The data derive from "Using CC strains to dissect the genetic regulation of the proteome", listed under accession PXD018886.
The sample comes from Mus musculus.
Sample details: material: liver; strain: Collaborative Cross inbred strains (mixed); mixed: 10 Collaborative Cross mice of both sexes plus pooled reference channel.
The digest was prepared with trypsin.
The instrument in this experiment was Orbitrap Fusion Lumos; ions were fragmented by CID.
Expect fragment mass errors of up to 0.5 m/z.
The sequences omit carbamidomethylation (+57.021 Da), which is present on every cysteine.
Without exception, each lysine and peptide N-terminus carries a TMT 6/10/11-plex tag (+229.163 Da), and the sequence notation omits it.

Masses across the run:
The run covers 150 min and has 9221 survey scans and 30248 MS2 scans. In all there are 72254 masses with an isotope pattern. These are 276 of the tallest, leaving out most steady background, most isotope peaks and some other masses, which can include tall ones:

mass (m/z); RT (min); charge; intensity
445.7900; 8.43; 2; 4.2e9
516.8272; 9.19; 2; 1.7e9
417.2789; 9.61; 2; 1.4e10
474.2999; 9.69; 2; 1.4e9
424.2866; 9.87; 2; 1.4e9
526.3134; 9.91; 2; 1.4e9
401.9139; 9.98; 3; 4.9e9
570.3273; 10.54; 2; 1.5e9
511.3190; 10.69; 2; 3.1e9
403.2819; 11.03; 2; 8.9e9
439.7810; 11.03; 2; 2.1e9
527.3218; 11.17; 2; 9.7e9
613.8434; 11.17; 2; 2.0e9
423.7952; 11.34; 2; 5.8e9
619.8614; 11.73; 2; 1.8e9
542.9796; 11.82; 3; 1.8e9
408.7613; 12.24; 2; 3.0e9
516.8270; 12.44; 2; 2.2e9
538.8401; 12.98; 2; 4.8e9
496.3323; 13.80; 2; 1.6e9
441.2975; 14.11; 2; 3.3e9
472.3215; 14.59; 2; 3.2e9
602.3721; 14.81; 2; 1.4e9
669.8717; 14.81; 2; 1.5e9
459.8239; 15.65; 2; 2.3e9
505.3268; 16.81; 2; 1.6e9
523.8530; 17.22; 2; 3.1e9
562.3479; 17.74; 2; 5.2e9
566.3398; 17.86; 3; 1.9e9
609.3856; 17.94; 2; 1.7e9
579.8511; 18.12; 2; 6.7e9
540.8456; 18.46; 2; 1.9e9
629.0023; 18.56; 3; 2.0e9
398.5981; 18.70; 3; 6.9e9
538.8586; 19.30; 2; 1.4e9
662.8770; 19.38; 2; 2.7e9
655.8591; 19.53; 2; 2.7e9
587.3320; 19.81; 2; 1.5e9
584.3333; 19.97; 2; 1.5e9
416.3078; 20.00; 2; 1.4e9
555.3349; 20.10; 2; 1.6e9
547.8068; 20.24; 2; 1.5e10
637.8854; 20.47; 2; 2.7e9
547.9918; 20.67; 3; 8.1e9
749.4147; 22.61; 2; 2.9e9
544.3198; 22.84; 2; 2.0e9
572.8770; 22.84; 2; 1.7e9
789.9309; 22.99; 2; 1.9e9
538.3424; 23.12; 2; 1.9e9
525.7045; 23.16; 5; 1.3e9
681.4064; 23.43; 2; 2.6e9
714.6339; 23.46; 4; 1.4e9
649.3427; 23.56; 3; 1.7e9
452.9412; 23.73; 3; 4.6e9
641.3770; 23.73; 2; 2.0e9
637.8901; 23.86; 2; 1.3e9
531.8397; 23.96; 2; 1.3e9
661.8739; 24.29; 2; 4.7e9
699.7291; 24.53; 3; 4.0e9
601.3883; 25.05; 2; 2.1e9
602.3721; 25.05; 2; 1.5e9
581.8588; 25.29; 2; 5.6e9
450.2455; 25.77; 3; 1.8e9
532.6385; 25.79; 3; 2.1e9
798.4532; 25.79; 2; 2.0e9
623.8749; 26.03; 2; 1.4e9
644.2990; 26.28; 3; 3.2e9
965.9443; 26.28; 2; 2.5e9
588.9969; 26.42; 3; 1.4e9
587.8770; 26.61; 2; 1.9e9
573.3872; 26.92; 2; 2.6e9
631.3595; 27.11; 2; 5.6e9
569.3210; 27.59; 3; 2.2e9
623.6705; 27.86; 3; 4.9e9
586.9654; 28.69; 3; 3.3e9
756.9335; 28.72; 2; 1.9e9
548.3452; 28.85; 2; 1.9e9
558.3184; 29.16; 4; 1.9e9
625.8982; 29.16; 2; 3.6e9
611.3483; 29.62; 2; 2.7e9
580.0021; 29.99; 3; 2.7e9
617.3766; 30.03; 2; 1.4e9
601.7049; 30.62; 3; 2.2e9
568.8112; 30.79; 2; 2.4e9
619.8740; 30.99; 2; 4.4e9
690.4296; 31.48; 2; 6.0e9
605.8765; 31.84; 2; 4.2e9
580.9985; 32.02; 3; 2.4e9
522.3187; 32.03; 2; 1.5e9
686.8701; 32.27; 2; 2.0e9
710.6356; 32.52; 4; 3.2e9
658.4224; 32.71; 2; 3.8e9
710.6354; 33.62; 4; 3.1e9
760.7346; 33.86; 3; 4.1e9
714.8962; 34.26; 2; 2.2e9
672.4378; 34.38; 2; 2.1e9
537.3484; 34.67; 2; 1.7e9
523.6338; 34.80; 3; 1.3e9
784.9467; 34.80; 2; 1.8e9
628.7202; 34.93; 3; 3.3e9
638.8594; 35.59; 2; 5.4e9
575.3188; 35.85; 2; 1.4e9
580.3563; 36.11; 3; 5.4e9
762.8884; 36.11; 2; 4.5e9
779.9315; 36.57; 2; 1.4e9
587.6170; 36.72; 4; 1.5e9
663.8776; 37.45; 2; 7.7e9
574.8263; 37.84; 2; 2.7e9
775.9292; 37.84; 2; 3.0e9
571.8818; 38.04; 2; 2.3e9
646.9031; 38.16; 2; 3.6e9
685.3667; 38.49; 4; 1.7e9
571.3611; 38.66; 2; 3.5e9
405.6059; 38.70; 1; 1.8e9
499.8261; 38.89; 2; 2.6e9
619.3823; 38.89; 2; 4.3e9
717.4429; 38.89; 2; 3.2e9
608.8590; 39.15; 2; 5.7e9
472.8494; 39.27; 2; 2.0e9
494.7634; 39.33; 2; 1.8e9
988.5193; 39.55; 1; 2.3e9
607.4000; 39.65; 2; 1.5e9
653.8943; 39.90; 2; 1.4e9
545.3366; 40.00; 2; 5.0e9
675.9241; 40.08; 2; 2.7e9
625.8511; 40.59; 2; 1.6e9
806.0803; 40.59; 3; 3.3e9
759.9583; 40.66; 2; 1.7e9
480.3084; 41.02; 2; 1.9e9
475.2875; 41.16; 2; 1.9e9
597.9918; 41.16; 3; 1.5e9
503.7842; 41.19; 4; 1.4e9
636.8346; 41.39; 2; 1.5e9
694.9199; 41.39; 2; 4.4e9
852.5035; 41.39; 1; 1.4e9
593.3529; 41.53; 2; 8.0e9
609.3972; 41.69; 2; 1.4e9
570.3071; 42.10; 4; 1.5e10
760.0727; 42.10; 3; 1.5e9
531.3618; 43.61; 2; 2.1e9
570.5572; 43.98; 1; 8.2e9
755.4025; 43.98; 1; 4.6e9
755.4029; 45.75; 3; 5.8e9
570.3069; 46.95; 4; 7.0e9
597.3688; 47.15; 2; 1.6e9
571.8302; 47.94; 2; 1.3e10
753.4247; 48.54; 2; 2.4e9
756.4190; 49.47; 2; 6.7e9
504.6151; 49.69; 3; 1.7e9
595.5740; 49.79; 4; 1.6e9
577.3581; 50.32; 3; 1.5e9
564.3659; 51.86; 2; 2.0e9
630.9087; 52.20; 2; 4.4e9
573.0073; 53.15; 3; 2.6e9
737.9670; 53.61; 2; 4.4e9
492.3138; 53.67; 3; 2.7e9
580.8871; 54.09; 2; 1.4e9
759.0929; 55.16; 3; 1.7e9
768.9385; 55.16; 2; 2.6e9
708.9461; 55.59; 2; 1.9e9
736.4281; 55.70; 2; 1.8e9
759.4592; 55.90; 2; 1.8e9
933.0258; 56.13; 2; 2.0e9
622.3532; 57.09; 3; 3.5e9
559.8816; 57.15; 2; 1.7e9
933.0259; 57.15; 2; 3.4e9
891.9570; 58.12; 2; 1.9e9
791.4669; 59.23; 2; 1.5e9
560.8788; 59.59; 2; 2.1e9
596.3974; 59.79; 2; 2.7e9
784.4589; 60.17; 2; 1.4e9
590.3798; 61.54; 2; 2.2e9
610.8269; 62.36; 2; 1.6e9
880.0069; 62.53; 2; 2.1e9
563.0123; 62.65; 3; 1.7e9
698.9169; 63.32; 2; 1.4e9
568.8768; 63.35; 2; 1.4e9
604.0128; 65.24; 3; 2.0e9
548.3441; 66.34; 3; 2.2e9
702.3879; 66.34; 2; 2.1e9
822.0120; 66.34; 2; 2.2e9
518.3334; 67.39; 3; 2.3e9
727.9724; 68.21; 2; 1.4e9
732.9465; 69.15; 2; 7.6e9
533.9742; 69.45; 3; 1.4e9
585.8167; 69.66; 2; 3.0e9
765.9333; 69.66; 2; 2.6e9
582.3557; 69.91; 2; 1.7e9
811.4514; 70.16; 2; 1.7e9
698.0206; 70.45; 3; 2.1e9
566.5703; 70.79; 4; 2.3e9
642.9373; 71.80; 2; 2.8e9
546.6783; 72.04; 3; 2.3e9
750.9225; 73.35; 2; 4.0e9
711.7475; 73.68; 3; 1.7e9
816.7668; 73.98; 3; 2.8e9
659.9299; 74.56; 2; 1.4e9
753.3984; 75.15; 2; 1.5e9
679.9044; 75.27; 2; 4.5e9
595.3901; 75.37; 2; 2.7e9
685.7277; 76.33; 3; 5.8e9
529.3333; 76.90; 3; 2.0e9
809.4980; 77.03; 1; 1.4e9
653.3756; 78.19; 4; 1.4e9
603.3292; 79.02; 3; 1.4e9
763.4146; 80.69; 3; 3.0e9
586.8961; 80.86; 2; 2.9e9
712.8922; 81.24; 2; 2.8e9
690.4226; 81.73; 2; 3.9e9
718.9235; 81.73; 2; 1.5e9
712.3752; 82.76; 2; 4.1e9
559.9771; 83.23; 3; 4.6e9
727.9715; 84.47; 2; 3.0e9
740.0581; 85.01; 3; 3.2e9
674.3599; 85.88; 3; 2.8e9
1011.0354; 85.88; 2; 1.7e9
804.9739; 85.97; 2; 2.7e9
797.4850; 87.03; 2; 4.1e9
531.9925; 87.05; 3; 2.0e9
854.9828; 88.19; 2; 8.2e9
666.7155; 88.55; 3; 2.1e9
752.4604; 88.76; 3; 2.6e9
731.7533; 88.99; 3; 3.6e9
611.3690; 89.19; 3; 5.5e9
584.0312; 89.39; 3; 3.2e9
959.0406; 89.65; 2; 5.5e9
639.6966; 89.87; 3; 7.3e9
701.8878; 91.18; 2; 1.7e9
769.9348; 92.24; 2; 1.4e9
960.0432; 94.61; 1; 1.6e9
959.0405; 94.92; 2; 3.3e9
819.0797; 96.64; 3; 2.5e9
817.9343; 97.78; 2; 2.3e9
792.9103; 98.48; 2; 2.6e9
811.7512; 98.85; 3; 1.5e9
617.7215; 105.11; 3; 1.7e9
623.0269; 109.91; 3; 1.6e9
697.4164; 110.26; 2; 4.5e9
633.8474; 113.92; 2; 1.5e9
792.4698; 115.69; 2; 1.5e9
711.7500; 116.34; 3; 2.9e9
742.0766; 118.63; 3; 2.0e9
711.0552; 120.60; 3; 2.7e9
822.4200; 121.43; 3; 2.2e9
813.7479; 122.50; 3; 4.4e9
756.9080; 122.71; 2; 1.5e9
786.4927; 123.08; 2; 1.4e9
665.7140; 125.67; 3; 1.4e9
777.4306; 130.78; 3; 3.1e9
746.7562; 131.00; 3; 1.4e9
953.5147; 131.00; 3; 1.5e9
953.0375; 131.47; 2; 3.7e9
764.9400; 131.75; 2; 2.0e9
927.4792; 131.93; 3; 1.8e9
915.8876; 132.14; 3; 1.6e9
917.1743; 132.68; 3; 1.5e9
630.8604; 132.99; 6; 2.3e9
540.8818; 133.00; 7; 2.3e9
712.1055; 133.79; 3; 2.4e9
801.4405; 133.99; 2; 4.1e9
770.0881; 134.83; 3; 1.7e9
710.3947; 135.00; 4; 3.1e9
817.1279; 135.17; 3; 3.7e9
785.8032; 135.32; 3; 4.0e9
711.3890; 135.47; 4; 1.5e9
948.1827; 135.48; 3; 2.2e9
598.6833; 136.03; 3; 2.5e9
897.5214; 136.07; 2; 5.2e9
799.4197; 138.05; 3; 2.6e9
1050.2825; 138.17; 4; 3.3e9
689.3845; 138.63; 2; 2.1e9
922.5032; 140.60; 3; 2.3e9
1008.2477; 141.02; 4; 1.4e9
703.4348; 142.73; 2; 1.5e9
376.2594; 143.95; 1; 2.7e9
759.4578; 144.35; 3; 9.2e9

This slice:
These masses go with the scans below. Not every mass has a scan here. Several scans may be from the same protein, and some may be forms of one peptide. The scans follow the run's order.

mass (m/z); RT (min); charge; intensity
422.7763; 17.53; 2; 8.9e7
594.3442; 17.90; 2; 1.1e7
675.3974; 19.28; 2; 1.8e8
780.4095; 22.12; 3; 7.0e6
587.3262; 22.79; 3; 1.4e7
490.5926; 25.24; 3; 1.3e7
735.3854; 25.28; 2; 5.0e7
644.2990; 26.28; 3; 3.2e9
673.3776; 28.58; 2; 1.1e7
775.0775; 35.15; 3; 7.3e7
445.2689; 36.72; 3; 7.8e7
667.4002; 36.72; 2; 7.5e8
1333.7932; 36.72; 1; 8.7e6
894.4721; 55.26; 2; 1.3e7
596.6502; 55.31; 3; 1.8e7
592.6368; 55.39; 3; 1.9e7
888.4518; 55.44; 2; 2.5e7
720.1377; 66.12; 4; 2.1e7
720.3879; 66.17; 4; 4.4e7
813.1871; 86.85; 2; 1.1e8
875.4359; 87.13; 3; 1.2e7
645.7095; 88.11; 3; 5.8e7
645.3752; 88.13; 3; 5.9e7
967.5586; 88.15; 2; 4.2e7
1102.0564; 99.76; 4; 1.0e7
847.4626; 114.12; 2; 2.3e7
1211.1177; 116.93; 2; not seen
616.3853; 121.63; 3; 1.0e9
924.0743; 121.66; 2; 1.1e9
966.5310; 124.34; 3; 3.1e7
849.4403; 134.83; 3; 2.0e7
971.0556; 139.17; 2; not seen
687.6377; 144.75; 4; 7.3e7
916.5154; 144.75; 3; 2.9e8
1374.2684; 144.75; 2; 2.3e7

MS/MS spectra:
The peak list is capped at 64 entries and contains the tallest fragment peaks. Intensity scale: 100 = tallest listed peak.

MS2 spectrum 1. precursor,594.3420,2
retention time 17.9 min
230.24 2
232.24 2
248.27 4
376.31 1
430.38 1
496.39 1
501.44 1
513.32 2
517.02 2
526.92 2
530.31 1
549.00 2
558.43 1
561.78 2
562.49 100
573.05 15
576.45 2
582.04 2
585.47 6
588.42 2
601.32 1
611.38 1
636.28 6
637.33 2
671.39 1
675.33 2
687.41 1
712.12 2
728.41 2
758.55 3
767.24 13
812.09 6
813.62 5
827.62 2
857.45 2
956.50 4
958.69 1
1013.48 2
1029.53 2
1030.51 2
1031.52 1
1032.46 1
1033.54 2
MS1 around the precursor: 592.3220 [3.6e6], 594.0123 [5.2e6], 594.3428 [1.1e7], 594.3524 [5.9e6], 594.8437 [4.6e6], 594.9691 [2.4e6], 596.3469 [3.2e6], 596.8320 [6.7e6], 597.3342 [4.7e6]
Suggested sequence: AM[+15.9949]NIPQIR
P(correct): 0.35
Also possible: EASASHK - 0.30
Marked peaks for the first candidate: 562.49 -> b3, 585.47 -> parent-H2O++, 675.33 -> b4

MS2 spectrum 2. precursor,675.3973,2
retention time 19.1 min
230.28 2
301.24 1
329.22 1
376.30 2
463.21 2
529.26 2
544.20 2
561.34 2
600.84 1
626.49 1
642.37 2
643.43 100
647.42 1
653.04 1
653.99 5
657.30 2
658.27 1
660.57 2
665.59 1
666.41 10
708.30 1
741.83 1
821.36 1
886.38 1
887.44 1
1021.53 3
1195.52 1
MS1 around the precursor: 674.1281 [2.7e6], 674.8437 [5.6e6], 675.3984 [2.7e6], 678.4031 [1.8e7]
Suggested sequence: VAELM[+15.9949]GQK
P(correct): 0.90
Marked peaks: 301.24 -> a1, 329.22 -> b1, 376.30 -> y1, 529.26 -> b3, 561.34 -> y3, 642.37 -> b4, 666.41 -> parent-H2O++, 1021.53 -> y7

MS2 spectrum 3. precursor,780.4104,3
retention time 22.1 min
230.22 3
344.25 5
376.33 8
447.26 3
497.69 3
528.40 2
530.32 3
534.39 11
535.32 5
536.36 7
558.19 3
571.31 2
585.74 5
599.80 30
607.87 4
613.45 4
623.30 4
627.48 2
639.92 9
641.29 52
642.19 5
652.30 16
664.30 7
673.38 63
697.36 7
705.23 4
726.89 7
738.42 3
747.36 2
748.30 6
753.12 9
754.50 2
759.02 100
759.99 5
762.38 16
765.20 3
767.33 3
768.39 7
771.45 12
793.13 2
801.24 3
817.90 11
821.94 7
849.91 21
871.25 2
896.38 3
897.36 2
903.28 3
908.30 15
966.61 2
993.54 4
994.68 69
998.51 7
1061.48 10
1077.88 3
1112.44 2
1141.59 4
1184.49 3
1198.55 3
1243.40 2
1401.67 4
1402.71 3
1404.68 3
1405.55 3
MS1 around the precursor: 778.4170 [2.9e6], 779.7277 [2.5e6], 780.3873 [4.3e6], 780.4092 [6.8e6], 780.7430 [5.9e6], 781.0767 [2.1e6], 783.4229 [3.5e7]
Suggested sequence: NPSLPPPEHM[+15.9949]PEAYSAK
P(correct): 0.99
Marked peaks: 344.25 -> b1, 376.33 -> y1, 447.26 -> y2, 528.40 -> b3, 534.39 -> y3, 535.32 -> y3 13C, 571.31 -> y8++, 599.80 -> b9++, 623.30 -> b4-H2O, 639.92 -> y9++, 641.29 -> b4, 642.19 -> b4 13C, 673.38 -> b10++, 697.36 -> y4, 738.42 -> b5, 753.12 -> y11++, 768.39 -> y5, 821.94 -> b13++, 849.91 -> y13++, 994.68 -> y7, 998.51 -> y16++, 1061.48 -> b8, 1141.59 -> y8, 1198.55 -> b9

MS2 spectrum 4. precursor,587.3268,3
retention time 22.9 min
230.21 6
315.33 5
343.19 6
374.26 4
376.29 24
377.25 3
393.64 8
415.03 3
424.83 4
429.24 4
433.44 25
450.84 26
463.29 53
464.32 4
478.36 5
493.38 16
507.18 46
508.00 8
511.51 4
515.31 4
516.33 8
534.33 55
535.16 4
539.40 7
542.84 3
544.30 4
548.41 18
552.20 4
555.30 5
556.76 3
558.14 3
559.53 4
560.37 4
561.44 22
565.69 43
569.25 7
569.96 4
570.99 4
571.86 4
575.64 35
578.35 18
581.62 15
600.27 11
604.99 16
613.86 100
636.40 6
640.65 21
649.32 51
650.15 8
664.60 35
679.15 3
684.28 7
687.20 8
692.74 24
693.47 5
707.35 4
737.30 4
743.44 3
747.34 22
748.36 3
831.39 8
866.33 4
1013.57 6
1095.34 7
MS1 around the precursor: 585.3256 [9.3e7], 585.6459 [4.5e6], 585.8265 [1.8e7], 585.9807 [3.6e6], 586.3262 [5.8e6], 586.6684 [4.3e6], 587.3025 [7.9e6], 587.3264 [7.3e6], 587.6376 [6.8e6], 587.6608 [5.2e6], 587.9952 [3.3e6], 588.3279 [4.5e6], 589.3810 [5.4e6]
Suggested sequence: GQHYANIWQGK
P(correct): 0.99
Marked peaks: 374.26 -> y4++, 376.29 -> y1, 377.25 -> y1 13C, 393.64 -> b5++, 433.44 -> y2, 450.84 -> b6++, 507.18 -> b7++, 534.33 -> b3-H2O, 535.16 -> b3-H2O 13C, 552.20 -> b3, 561.44 -> y3, 581.62 -> parent-H2O+++, 600.27 -> b8++, 604.99 -> y8++, 664.60 -> b9++, 692.74 -> b10++, 747.34 -> y4, 748.36 -> y4 13C, 1013.57 -> b7

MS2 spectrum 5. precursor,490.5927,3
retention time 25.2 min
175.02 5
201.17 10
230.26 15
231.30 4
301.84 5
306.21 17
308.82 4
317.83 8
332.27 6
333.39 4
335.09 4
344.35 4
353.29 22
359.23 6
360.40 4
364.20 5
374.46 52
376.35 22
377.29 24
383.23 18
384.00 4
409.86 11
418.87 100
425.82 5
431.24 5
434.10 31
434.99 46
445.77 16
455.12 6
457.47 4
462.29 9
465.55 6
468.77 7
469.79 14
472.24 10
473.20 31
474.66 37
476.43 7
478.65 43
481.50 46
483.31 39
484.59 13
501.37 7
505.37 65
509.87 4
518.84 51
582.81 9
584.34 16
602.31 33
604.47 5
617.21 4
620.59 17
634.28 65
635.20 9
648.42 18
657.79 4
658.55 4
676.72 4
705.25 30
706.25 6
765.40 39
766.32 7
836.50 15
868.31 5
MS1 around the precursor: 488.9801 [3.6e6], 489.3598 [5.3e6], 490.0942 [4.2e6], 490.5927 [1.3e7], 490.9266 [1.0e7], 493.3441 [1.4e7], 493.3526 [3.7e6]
Suggested sequence: ASLTYAEAQMR
P(correct): 0.99
Marked peaks: 175.02 -> y1, 306.21 -> y2, 317.83 -> y5++, 353.29 -> y6++, 374.46 -> b5-H2O++, 383.23 -> b5++, 409.86 -> b6-H2O++, 418.87 -> b6++, 434.10 -> y3, 434.99 -> y7++, 473.20 -> a3, 483.31 -> b7++, 484.59 -> parent-H2O+++, 501.37 -> b3, 505.37 -> y4, 518.84 -> b8++, 582.81 -> b9++, 584.34 -> b4-H2O, 602.31 -> b4, 634.28 -> y5, 635.20 -> y5 13C, 648.42 -> b10++, 705.25 -> y6, 706.25 -> y6 13C, 765.40 -> b5, 766.32 -> b5 13C, 836.50 -> b6, 868.31 -> y7

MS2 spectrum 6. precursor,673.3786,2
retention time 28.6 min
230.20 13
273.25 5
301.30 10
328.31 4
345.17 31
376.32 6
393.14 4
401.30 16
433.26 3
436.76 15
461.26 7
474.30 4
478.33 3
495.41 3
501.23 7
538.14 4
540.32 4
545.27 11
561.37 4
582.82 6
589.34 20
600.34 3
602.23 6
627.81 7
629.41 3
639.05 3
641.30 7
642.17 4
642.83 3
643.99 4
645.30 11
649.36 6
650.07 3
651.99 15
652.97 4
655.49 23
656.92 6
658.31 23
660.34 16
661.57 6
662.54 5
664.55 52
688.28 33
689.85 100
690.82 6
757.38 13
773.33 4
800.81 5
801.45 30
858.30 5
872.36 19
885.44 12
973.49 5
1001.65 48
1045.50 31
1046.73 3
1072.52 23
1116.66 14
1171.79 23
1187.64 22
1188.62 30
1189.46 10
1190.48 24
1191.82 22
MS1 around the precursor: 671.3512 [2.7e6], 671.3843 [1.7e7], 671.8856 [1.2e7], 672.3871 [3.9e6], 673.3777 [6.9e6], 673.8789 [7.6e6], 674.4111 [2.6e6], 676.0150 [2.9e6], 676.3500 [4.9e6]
Suggested sequence: ACQVIAEAVR
P(correct): 0.99
Marked peaks: 301.30 -> b1, 345.17 -> y3, 433.26 -> a2, 461.26 -> b2, 474.30 -> y4, 545.27 -> y5, 561.37 -> a3, 589.34 -> b3, 641.30 -> y6-NH3, 658.31 -> y6, 660.34 -> a4, 664.55 -> parent-H2O++, 688.28 -> b4, 757.38 -> y7, 801.45 -> b5, 872.36 -> b6, 885.44 -> y8, 973.49 -> a7, 1001.65 -> b7, 1045.50 -> y9, 1072.52 -> b8

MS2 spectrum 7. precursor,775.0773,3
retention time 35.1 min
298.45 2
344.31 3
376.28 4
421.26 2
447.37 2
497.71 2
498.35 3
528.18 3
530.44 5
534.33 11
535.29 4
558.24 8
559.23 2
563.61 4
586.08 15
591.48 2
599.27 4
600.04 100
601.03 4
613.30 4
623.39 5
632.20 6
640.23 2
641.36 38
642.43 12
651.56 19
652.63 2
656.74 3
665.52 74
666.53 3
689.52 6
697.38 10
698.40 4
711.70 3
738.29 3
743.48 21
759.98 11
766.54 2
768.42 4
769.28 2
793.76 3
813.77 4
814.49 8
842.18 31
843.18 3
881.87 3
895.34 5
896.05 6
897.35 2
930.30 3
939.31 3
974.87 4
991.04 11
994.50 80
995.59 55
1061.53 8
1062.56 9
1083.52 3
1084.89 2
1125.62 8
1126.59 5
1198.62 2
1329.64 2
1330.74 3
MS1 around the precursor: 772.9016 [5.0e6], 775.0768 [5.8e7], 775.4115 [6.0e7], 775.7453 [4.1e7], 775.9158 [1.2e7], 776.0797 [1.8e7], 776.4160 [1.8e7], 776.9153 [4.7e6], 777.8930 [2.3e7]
Against scan 3, the neutral mass is about 16.00 Da lighter. Recurring here: scan 3's b9, b9++, y1, y2, y3, y4, y5 and y7. Shifted by that mass, divided by the ion's charge: scan 3's b10++ to 665.52, y8 to 1125.62, y13++ to 842.18.
Suggested sequence: NPSLPPPEHMPEAYSAK
P(correct): 0.99
Marked peaks: 344.31 -> b1, 376.28 -> y1, 447.37 -> y2, 528.18 -> b3, 534.33 -> y3, 535.29 -> y3 13C, 600.04 -> b9++, 641.36 -> b4, 642.43 -> b4 13C, 665.52 -> b10++, 697.38 -> y4, 698.40 -> y4 13C, 738.29 -> b5, 768.42 -> y5, 769.28 -> y5 13C, 842.18 -> y13++, 895.34 -> b14++, 994.50 -> y7, 995.59 -> y7 13C, 1061.53 -> b8, 1125.62 -> y8, 1126.59 -> y8 13C, 1198.62 -> b9, 1329.64 -> b10

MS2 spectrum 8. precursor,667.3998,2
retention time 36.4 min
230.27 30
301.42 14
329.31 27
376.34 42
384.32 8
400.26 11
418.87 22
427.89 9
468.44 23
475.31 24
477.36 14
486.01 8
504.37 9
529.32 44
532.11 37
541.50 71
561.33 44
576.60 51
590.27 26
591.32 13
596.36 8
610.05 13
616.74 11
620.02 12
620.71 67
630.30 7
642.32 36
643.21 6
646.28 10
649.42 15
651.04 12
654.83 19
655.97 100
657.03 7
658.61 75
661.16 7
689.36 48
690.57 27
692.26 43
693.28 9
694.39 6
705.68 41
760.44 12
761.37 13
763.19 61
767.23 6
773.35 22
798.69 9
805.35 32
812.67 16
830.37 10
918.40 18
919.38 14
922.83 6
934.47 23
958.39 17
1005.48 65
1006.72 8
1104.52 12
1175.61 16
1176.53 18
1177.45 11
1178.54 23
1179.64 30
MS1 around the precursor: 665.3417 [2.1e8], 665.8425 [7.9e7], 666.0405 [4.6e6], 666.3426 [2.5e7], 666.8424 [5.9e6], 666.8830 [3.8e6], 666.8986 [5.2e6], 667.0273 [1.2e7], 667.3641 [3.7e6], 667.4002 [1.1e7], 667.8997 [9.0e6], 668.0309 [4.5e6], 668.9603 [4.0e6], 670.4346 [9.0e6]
Relative to scan 2, the neutral mass is about 15.99 Da lighter. Recurring here: scan 2's b1, b3, b4, y1 and y3. Shifted by that mass: that scan's y7 to 1005.48.
Suggested sequence: VAELMGQK
P(correct): 0.99
Marked peaks: 329.31 -> b1, 376.34 -> y1, 400.26 -> b2, 504.37 -> y2, 529.32 -> b3, 561.33 -> y3, 642.32 -> b4, 643.21 -> b4 13C, 658.61 -> parent-H2O++, 692.26 -> y4, 693.28 -> y4 13C, 773.35 -> b5, 805.35 -> y5, 830.37 -> b6, 934.47 -> y6, 958.39 -> b7, 1005.48 -> y7

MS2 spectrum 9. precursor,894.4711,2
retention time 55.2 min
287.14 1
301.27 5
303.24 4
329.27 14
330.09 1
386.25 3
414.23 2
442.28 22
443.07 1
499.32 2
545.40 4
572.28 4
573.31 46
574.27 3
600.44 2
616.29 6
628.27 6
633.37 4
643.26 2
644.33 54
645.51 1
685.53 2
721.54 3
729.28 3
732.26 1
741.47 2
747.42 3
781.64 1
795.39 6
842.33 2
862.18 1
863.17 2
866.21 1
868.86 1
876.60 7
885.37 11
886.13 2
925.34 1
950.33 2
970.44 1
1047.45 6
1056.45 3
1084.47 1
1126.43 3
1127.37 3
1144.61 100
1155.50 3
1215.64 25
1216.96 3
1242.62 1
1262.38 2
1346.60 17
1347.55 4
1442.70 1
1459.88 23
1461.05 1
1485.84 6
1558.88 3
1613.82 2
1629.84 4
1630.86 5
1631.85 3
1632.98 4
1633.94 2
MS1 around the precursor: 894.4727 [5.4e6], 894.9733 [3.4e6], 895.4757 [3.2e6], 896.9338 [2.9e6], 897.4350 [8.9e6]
Suggested sequence: VLMAPPSMVSNEQR
P(correct): 0.99
Marked peaks: 301.27 -> a1, 303.24 -> y2, 329.27 -> b1, 442.28 -> b2, 545.40 -> a3, 573.31 -> b3, 574.27 -> b3 13C, 633.37 -> y5, 644.33 -> b4, 645.51 -> b4 13C, 741.47 -> b5, 885.37 -> parent-H2O++, 1047.45 -> y9, 1056.45 -> b8, 1126.43 -> y10-H2O, 1144.61 -> y10, 1155.50 -> b9, 1215.64 -> y11, 1346.60 -> y12, 1347.55 -> y12 13C, 1459.88 -> y13, 1461.05 -> y13 13C, 1485.84 -> b12, 1613.82 -> b13

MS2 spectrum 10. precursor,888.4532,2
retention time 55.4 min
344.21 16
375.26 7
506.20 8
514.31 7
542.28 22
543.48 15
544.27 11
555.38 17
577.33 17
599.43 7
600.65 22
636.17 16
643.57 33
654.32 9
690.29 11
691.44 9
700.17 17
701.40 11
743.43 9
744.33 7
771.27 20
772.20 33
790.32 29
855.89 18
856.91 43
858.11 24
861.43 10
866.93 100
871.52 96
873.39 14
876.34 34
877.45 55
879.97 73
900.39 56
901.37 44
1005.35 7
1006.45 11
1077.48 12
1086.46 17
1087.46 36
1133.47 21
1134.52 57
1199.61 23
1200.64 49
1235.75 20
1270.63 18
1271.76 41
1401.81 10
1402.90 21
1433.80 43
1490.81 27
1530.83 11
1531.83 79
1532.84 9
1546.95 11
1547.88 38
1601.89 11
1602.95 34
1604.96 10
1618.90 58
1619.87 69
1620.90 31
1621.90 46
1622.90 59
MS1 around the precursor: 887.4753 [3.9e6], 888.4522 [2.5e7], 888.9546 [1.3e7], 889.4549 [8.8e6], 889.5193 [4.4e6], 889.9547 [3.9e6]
Suggested sequence: GGPTTGAEWLAMEAR
P(correct): 0.99
Marked peaks: 344.21 -> b2, 375.26 -> y3, 506.20 -> y4, 514.31 -> a4, 542.28 -> b4, 577.33 -> y5, 690.29 -> y6, 700.17 -> b6, 771.27 -> b7, 876.34 -> y7, 900.39 -> b8, 1005.35 -> y8, 1086.46 -> b9, 1133.47 -> y10, 1199.61 -> b10, 1270.63 -> b11, 1401.81 -> b12, 1530.83 -> b13, 1601.89 -> b14

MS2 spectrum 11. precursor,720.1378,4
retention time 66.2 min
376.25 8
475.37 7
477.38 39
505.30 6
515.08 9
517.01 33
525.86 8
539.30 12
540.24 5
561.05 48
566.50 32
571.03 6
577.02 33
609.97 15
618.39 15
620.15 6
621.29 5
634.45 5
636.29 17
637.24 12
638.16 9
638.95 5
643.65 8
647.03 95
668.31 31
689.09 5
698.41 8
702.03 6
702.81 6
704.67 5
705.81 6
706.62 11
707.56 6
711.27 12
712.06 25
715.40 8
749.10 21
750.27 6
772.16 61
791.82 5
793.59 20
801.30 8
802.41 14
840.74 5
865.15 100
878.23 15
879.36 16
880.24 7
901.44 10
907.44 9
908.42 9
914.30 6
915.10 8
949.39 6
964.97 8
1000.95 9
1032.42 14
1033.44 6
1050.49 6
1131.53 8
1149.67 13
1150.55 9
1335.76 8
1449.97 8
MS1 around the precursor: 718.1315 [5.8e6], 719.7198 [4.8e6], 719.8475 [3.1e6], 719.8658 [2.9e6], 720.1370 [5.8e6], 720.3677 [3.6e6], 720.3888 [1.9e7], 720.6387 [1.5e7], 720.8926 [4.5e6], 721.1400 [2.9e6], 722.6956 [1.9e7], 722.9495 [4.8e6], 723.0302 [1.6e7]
Suggested sequence: ENYLEATVWIHGDKEEEK
P(correct): 0.99
Marked peaks: 376.25 -> y1, 505.30 -> y2, 515.08 -> y9+++, 525.86 -> b7++, 561.05 -> y5++, 577.02 -> y10+++, 609.97 -> y11+++, 618.39 -> y6++ or b3-H2O, 634.45 -> y3, 636.29 -> b3, 643.65 -> y12+++, 647.03 -> y7++, 668.31 -> b9++, 749.10 -> b4 or b15+++, 772.16 -> y9++, 793.59 -> b11++, 802.41 -> y16+++, 865.15 -> y10++, 878.23 -> b5, 879.36 -> b13++, 914.30 -> y11++, 949.39 -> b6, 964.97 -> y12++, 1000.95 -> y13++, 1032.42 -> b7-H2O, 1050.49 -> b7, 1131.53 -> b8-H2O, 1149.67 -> b8, 1150.55 -> b8 13C, 1335.76 -> b9

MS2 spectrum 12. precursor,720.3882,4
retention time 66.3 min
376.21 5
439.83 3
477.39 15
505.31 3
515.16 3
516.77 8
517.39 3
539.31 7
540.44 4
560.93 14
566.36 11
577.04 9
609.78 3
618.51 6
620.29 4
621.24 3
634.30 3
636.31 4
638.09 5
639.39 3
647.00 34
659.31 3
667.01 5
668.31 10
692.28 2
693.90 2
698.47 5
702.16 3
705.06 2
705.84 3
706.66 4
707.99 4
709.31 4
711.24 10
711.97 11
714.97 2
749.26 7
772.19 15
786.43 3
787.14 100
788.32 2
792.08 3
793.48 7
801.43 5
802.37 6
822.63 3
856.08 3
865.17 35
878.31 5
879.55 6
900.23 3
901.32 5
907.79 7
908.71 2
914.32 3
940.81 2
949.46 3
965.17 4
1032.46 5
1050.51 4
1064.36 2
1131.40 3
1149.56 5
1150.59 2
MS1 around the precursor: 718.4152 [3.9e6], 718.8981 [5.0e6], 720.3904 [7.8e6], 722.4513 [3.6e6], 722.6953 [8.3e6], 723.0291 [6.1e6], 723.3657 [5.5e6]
Suggested sequence: ENYLEATVWIHGDKEEEK selected as M+1
P(correct): 0.99
Marked peaks: 376.21 -> y1, 505.31 -> y2, 560.93 -> y5++, 577.04 -> y10+++, 634.30 -> y3, 636.31 -> b3, 647.00 -> y7++, 668.31 -> b9++, 749.26 -> b4, 772.19 -> y9++, 865.17 -> y10++, 878.31 -> b5, 949.46 -> b6, 1032.46 -> b7-H2O, 1050.51 -> b7, 1149.56 -> b8, 1150.59 -> b8 13C

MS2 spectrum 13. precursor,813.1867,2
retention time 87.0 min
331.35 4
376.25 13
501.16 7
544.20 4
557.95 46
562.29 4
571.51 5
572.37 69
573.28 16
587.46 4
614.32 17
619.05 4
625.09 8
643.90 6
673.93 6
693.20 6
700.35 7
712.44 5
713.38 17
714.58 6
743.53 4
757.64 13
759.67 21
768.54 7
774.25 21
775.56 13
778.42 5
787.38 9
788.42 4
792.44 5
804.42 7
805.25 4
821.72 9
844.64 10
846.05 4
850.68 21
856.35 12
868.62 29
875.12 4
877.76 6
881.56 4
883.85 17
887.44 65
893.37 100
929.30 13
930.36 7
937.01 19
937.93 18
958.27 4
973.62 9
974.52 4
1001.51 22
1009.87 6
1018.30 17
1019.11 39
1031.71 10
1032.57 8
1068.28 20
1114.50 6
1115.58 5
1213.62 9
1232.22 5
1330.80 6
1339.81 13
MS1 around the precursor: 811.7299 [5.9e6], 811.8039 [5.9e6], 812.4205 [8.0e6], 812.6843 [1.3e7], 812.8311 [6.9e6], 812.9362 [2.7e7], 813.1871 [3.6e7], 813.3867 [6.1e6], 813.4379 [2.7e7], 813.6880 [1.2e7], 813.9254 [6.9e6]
Suggested sequence: no reliable match

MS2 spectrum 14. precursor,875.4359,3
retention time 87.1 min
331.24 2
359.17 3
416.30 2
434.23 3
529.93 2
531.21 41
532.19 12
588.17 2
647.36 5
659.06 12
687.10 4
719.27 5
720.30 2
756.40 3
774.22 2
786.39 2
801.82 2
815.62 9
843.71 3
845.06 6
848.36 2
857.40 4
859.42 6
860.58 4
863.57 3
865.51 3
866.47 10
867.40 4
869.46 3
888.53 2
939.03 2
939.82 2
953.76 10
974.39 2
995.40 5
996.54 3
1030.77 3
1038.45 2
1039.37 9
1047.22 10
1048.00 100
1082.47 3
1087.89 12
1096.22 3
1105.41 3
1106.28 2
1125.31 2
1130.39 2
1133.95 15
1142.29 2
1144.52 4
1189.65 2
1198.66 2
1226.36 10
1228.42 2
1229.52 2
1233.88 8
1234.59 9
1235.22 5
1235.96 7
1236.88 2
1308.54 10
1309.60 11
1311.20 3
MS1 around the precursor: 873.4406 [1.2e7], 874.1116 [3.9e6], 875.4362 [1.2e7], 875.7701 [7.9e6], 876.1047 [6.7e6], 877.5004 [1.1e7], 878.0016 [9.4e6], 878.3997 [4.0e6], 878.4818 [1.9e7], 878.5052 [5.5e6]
Suggested sequence: EGN[+0.9840]GVSISWRPSEEFPGNLYR
P(correct): 0.98
Marked peaks: 359.17 -> b1, 531.21 -> b3, 532.19 -> b3 13C, 588.17 -> b4, 659.06 -> b10++, 719.27 -> y6, 720.30 -> y6 13C, 774.22 -> b6, 815.62 -> b13++, 859.42 -> a7, 866.47 -> y7, 867.40 -> y7 13C, 953.76 -> b15++, 974.39 -> b8, 995.40 -> y8, 996.54 -> y8 13C, 1048.00 -> y18++, 1087.89 -> b18++, 1133.95 -> y20++, 1308.54 -> y11

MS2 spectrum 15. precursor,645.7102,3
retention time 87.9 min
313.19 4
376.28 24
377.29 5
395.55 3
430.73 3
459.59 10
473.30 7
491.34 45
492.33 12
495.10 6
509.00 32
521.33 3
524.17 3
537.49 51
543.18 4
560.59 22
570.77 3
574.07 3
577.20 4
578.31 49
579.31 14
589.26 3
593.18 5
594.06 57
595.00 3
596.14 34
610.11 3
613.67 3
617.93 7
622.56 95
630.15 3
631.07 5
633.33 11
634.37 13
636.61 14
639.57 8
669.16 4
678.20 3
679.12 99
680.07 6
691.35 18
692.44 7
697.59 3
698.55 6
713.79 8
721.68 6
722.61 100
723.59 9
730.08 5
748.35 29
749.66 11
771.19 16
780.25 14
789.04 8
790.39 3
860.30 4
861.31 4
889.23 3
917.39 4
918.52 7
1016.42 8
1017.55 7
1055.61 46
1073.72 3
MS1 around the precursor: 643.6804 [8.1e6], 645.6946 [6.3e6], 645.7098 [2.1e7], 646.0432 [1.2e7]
Suggested sequence: GQNFIAGVGLGISDK selected as M+1
P(correct): 0.99
Marked peaks: 376.28 -> y1, 377.29 -> y1 13C, 459.59 -> b7++ or y7++, 473.30 -> y2-H2O, 491.34 -> y2, 492.33 -> y2 13C, 509.00 -> b8++, 537.49 -> b9++, 578.31 -> y3, 579.31 -> y3 13C, 594.06 -> b10++, 622.56 -> b11++, 679.12 -> b12++, 691.35 -> y4, 692.44 -> y4 13C, 722.61 -> b13++, 748.35 -> y5, 780.25 -> b14++, 917.39 -> b7, 918.52 -> y7, 1016.42 -> b8

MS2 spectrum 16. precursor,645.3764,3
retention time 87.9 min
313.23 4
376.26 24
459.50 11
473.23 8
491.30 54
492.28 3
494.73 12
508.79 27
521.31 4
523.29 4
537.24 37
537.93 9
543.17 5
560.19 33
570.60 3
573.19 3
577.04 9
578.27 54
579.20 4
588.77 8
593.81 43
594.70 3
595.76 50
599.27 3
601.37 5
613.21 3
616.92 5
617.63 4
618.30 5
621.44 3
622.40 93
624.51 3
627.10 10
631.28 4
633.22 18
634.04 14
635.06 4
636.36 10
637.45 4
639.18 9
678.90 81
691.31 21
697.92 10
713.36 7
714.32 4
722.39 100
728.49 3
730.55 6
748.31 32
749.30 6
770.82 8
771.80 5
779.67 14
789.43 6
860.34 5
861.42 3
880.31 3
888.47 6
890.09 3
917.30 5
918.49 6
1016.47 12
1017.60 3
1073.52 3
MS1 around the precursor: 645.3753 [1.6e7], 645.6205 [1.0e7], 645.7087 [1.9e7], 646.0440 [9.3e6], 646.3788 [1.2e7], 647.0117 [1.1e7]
Suggested sequence: GQNFIAGVGLGISDK
P(correct): 0.99
Marked peaks: 376.26 -> y1, 459.50 -> b7++ or y7++, 473.23 -> y2-H2O, 491.30 -> y2, 492.28 -> y2 13C, 508.79 -> b8++, 537.24 -> b9++, 537.93 -> y9++, 573.19 -> y10++, 578.27 -> y3, 579.20 -> y3 13C, 593.81 -> b10++, 622.40 -> b11++, 678.90 -> b12++, 691.31 -> y4, 713.36 -> b13-H2O++, 722.39 -> b13++, 748.31 -> y5, 749.30 -> y5 13C, 779.67 -> b14++, 789.43 -> b5, 860.34 -> b6, 918.49 -> y7, 1016.47 -> b8, 1073.52 -> b9

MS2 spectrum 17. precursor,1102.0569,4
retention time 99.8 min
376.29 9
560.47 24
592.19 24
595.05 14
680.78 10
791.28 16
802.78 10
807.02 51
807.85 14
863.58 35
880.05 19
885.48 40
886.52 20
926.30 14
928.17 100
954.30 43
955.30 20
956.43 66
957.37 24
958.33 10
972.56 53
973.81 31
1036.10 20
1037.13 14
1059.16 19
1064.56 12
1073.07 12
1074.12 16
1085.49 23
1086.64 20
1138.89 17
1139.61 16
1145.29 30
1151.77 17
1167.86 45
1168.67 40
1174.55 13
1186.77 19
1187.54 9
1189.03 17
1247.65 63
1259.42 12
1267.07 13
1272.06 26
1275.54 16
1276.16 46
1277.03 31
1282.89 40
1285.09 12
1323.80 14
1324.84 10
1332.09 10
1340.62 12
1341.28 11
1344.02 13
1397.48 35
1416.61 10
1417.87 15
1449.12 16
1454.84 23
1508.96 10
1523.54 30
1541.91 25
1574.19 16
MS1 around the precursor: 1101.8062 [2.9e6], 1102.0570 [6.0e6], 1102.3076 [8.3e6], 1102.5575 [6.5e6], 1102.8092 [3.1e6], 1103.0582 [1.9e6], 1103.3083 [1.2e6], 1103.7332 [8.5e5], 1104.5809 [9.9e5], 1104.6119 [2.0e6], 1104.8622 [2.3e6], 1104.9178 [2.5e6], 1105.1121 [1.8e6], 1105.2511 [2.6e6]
Suggested sequence: CSDAAGYPHATHDLEGPPLDAYSIQGQHTISPLDLAK selected as M+1
P(correct): 0.85
Marked peaks: 376.29 -> y1, 560.47 -> y3, 592.19 -> b3, 680.78 -> b11++, 791.28 -> b6, 807.02 -> b13++, 863.58 -> b14++, 885.48 -> y6, 886.52 -> y6 13C, 928.17 -> b15++, 954.30 -> b7, 955.30 -> b7 13C, 956.43 -> b16++, 972.56 -> y7, 1036.10 -> y17++, 1167.86 -> b20++, 1186.77 -> y9, 1247.65 -> y21++, 1259.42 -> b10, 1276.16 -> y22++, 1323.80 -> y10, 1324.84 -> y10 13C, 1340.62 -> y23++, 1449.12 -> b25++

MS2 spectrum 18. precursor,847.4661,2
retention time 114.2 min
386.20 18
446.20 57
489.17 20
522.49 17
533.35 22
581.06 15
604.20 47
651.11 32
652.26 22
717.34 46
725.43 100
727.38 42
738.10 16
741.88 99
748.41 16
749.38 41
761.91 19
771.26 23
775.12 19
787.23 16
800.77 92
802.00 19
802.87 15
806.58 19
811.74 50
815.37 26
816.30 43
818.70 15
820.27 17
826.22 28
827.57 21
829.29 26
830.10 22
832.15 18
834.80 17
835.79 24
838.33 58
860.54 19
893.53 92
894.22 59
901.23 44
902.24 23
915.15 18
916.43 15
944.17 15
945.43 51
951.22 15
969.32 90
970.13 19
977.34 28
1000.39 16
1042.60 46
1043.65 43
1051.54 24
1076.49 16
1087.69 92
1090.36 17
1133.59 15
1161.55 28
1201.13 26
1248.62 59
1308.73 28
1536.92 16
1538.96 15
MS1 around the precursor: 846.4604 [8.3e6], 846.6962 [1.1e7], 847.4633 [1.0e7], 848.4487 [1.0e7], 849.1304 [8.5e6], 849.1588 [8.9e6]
Suggested sequence: GVFAIVEMGDISAR
P(correct): 0.90
Marked peaks: 386.20 -> b2, 446.20 -> y4, 489.17 -> y9++, 533.35 -> b3, 604.20 -> b4, 717.34 -> b5, 749.38 -> y7, 816.30 -> b6, 838.33 -> parent-H2O++, 945.43 -> b7, 977.34 -> y9, 1076.49 -> b8, 1090.36 -> y10, 1133.59 -> b9, 1161.55 -> y11, 1248.62 -> b10

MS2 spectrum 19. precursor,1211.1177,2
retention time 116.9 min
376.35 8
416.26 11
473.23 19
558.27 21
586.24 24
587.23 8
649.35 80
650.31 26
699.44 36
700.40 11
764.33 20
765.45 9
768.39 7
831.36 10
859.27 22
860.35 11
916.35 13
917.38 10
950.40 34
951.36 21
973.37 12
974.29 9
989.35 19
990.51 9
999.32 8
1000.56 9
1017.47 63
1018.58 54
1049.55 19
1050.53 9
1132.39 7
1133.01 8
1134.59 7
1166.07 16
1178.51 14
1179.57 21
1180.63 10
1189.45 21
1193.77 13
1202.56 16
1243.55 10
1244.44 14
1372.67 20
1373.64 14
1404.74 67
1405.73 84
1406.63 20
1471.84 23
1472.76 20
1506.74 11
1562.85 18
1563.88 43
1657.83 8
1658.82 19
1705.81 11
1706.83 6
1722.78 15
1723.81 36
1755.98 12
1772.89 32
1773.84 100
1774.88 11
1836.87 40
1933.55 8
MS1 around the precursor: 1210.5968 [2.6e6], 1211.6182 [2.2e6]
Suggested sequence: GEGILCGTPEEVWDCIK
P(correct): 0.99
Marked peaks: 376.35 -> y1, 416.26 -> b2, 473.23 -> b3, 558.27 -> a4, 586.24 -> b4, 587.23 -> b4 13C, 649.35 -> y3, 650.31 -> y3 13C, 699.44 -> b5, 700.40 -> b5 13C, 764.33 -> y4, 765.45 -> y4 13C, 831.36 -> a6, 859.27 -> b6, 860.35 -> b6 13C, 916.35 -> b7, 917.38 -> b7 13C, 950.40 -> y5, 951.36 -> y5 13C, 1017.47 -> b8, 1049.55 -> y6, 1050.53 -> y6 13C, 1178.51 -> y7, 1243.55 -> b10, 1372.67 -> b11, 1373.64 -> b11 13C, 1404.74 -> y9, 1471.84 -> b12, 1472.76 -> b12 13C, 1562.85 -> y11, 1657.83 -> b13, 1705.81 -> y12-NH3, 1706.83 -> y12-NH3 13C, 1722.78 -> y12, 1772.89 -> b14

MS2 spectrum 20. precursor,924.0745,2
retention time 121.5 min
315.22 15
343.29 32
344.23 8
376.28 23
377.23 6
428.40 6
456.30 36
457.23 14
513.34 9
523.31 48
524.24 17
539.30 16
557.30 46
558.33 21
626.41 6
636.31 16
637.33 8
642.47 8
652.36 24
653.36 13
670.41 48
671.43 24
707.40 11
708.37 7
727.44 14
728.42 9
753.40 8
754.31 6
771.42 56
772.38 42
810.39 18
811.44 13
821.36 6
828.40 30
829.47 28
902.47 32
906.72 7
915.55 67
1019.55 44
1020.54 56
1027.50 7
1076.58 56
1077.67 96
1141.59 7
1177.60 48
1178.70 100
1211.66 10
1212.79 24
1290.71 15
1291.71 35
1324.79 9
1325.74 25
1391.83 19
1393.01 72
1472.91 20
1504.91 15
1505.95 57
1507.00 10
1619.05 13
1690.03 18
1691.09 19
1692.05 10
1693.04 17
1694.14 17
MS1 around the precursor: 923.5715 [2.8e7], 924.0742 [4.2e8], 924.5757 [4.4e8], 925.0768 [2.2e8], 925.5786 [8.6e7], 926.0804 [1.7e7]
Suggested sequence: IITLTGPTNAIFK
P(correct): 0.99
Marked peaks: 315.22 -> a1, 343.29 -> b1, 376.28 -> y1, 377.23 -> y1 13C, 428.40 -> a2, 456.30 -> b2, 457.23 -> b2 13C, 523.31 -> y2, 524.24 -> y2 13C, 539.30 -> b3-H2O, 557.30 -> b3, 558.33 -> b3 13C, 636.31 -> y3, 637.33 -> y3 13C, 642.47 -> a4, 652.36 -> b4-H2O, 653.36 -> b4-H2O 13C, 670.41 -> b4, 671.43 -> b4 13C, 707.40 -> y4, 753.40 -> b5-H2O or y12++, 771.42 -> b5, 810.39 -> b6-H2O, 821.36 -> y5, 828.40 -> b6, 1019.55 -> y7, 1076.58 -> y8, 1177.60 -> y9, 1211.66 -> b10, 1290.71 -> y10, 1324.79 -> b11, 1391.83 -> y11, 1504.91 -> y12

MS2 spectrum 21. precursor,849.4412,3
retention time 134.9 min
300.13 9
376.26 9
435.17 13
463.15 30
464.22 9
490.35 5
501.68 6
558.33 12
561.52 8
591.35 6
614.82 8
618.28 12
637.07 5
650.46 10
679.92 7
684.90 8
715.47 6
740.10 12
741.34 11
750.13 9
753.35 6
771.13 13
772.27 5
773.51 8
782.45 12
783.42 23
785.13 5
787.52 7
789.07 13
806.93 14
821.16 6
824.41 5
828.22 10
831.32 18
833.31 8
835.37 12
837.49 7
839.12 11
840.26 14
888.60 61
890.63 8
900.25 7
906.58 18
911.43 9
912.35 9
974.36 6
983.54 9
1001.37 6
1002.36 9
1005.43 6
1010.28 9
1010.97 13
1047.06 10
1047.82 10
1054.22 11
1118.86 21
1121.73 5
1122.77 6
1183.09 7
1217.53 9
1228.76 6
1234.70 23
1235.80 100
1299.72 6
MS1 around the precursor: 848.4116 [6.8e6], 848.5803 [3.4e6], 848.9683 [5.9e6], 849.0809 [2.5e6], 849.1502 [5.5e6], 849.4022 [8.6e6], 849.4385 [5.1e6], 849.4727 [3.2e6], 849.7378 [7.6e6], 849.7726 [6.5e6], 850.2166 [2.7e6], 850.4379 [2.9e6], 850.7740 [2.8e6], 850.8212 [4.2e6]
Suggested sequence: ADFPDNILIASIM[+15.9949]CSYNK
P(correct): 0.90
Marked peaks: 376.26 -> y1, 490.35 -> y2, 614.82 -> b9++, 650.46 -> b10++, 684.90 -> b11-H2O++, 900.25 -> y5, 983.54 -> y15-H2O++, 1002.36 -> b7, 1228.76 -> b9, 1299.72 -> b10

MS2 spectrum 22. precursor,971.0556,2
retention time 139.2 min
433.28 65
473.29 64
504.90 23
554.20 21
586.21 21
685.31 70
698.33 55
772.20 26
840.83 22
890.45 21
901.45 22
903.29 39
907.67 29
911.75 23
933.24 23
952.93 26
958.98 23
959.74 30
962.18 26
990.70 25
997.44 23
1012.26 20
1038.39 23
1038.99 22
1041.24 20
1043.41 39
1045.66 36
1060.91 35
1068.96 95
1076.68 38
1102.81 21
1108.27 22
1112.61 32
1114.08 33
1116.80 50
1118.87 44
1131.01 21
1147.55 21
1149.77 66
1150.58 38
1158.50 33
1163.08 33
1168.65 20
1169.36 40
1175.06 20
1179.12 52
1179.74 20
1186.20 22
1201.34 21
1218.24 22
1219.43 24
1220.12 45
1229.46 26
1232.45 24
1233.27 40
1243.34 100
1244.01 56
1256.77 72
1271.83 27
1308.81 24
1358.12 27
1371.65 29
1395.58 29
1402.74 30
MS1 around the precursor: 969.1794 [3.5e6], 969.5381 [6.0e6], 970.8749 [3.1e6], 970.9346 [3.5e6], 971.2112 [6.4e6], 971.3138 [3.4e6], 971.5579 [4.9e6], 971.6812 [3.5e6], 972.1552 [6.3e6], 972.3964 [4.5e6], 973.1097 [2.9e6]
Suggested sequence: NLLDSMPQDAIILLR
P(correct): 0.90
Marked peaks: 685.31 -> b4, 698.33 -> y6, 772.20 -> b5, 903.29 -> b6, 962.18 -> parent-H2O++, 1038.39 -> y9, 1169.36 -> y10, 1243.34 -> b9, 1256.77 -> y11, 1371.65 -> y12

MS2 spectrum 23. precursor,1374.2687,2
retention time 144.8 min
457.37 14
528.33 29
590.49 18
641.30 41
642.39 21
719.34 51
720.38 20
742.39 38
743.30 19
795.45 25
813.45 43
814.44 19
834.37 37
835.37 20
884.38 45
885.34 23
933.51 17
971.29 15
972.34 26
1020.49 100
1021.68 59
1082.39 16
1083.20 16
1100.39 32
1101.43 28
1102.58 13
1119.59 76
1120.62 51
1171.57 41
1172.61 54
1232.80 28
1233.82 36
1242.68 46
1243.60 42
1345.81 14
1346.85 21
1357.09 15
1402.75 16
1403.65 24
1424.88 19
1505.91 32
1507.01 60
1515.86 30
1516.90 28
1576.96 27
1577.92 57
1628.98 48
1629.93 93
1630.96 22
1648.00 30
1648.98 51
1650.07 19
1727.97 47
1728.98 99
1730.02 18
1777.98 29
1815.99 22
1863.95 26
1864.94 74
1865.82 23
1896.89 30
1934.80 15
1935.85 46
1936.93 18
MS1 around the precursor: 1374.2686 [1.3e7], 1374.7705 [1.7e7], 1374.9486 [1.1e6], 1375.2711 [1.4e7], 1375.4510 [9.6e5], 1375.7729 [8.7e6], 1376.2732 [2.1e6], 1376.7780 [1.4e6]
Suggested sequence: INALTAASEAACLIVSVDETIK
P(correct): 0.99
Marked peaks: 457.37 -> b2, 528.33 -> b3, 590.49 -> y3, 641.30 -> b4, 642.39 -> b4 13C, 719.34 -> y4, 720.38 -> y4 13C, 742.39 -> b5, 743.30 -> b5 13C, 795.45 -> b6-H2O, 813.45 -> b6, 814.44 -> b6 13C, 834.37 -> y5, 835.37 -> y5 13C, 884.38 -> b7, 885.34 -> b7 13C, 933.51 -> y6, 1020.49 -> y7, 1021.68 -> y7 13C, 1082.39 -> b9-H2O, 1100.39 -> b9, 1119.59 -> y8, 1120.62 -> y8 13C, 1171.57 -> b10, 1232.80 -> y9, 1242.68 -> b11, 1243.60 -> b11 13C, 1345.81 -> y10, 1402.75 -> b12, 1505.91 -> y11, 1515.86 -> b13, 1516.90 -> b13 13C, 1576.96 -> y12, 1648.00 -> y13, 1727.97 -> b15, 1863.95 -> y15, 1896.89 -> b17-NH3

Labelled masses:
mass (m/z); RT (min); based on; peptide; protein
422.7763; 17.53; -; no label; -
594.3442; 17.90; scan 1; AM[+15.9949]NIPQIR (only a guess); Dpyd, if the peptide is right
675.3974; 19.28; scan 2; VAELM[+15.9949]GQK; Dpyd
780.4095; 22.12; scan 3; NPSLPPPEHM[+15.9949]PEAYSAK; Dpyd
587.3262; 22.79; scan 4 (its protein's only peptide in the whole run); GQHYANIWQGK; Sumf1 (rests on one peptide)
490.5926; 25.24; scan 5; ASLTYAEAQMR; Dis3
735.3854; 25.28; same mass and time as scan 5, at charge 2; ASLTYAEAQMR; Dis3
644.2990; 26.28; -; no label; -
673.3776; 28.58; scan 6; ACQVIAEAVR; Cct7
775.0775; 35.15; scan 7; NPSLPPPEHMPEAYSAK; Dpyd
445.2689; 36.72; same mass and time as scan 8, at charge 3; VAELMGQK; Dpyd
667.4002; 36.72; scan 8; VAELMGQK; Dpyd
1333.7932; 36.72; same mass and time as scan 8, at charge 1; VAELMGQK; Dpyd
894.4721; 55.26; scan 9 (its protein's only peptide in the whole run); VLMAPPSMVSNEQR; Xpo4 (rests on one peptide)
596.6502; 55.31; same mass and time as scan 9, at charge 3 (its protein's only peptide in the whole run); VLMAPPSMVSNEQR; Xpo4 (rests on one peptide)
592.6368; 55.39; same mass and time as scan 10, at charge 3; GGPTTGAEWLAMEAR; Tut1
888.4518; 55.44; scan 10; GGPTTGAEWLAMEAR; Tut1
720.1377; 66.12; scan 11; ENYLEATVWIHGDKEEEK; Dis3
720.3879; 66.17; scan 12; ENYLEATVWIHGDKEEEK selected as M+1; Dis3
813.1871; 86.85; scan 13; no label; -
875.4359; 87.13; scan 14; EGN[+0.9840]GVSISWRPSEEFPGNLYR; Stard5
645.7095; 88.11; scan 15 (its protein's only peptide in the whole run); GQNFIAGVGLGISDK selected as M+1; Mx1 (or a close relative) (rests on one peptide)
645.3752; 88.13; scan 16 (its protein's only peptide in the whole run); GQNFIAGVGLGISDK; Mx1 (or a close relative) (rests on one peptide)
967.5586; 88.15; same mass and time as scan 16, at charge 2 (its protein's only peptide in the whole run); GQNFIAGVGLGISDK; Mx1 (or a close relative) (rests on one peptide)
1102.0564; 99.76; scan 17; CSDAAGYPHATHDLEGPPLDAYSIQGQHTISPLDLAK selected as M+1; Pcbp1
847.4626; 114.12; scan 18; GVFAIVEMGDISAR; Tut1
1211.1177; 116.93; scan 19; GEGILCGTPEEVWDCIK; Stard5
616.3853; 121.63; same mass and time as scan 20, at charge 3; IITLTGPTNAIFK; Pcbp1
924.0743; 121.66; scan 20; IITLTGPTNAIFK; Pcbp1
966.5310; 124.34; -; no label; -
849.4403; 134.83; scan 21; ADFPDNILIASIM[+15.9949]CSYNK; Dpyd
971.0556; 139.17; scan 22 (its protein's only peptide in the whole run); NLLDSMPQDAIILLR; Tmem260 (rests on one peptide)
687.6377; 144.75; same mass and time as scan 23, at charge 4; INALTAASEAACLIVSVDETIK; Cct7
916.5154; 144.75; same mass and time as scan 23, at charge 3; INALTAASEAACLIVSVDETIK; Cct7
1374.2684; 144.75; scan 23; INALTAASEAACLIVSVDETIK; Cct7

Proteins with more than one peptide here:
- Scans 2, 3, 7, 8 and 21: 3 peptides of Dihydropyrimidine dehydrogenase [NADP(+)] (Dpyd, Q8CHR6). These scans cover residues 173-189, 630-647 and 868-875 of its 1025 residues. Scan 1 may belong here too.
- Scans 5, 11 and 12: 2 peptides of Exosome complex exonuclease RRP44 (Dis3, Q9CSH3). These scans cover residues 256-273 and 586-596 of its 958 residues.
- Scans 6 and 23: 2 peptides of T-complex protein 1 subunit eta (Cct7, P80313). These scans cover residues 28-37 and 500-521 of its 544 residues.
- Scans 10 and 18: 2 peptides of Speckle targeted PIP5K1A-regulated poly(A) polymerase (Tut1, Q8R3F9). These scans cover residues 92-105 and 789-803 of its 869 residues.
- Scans 14 and 19: 2 peptides of StAR-related lipid transfer protein 5 (Stard5, Q9EPQ7). These scans cover residues 32-69 of its 213 residues.
- Scans 17 and 20: 2 peptides of Poly(rC)-binding protein 1 (Pcbp1, P60335). These scans cover residues 58-70 and 201-237 of its 356 residues.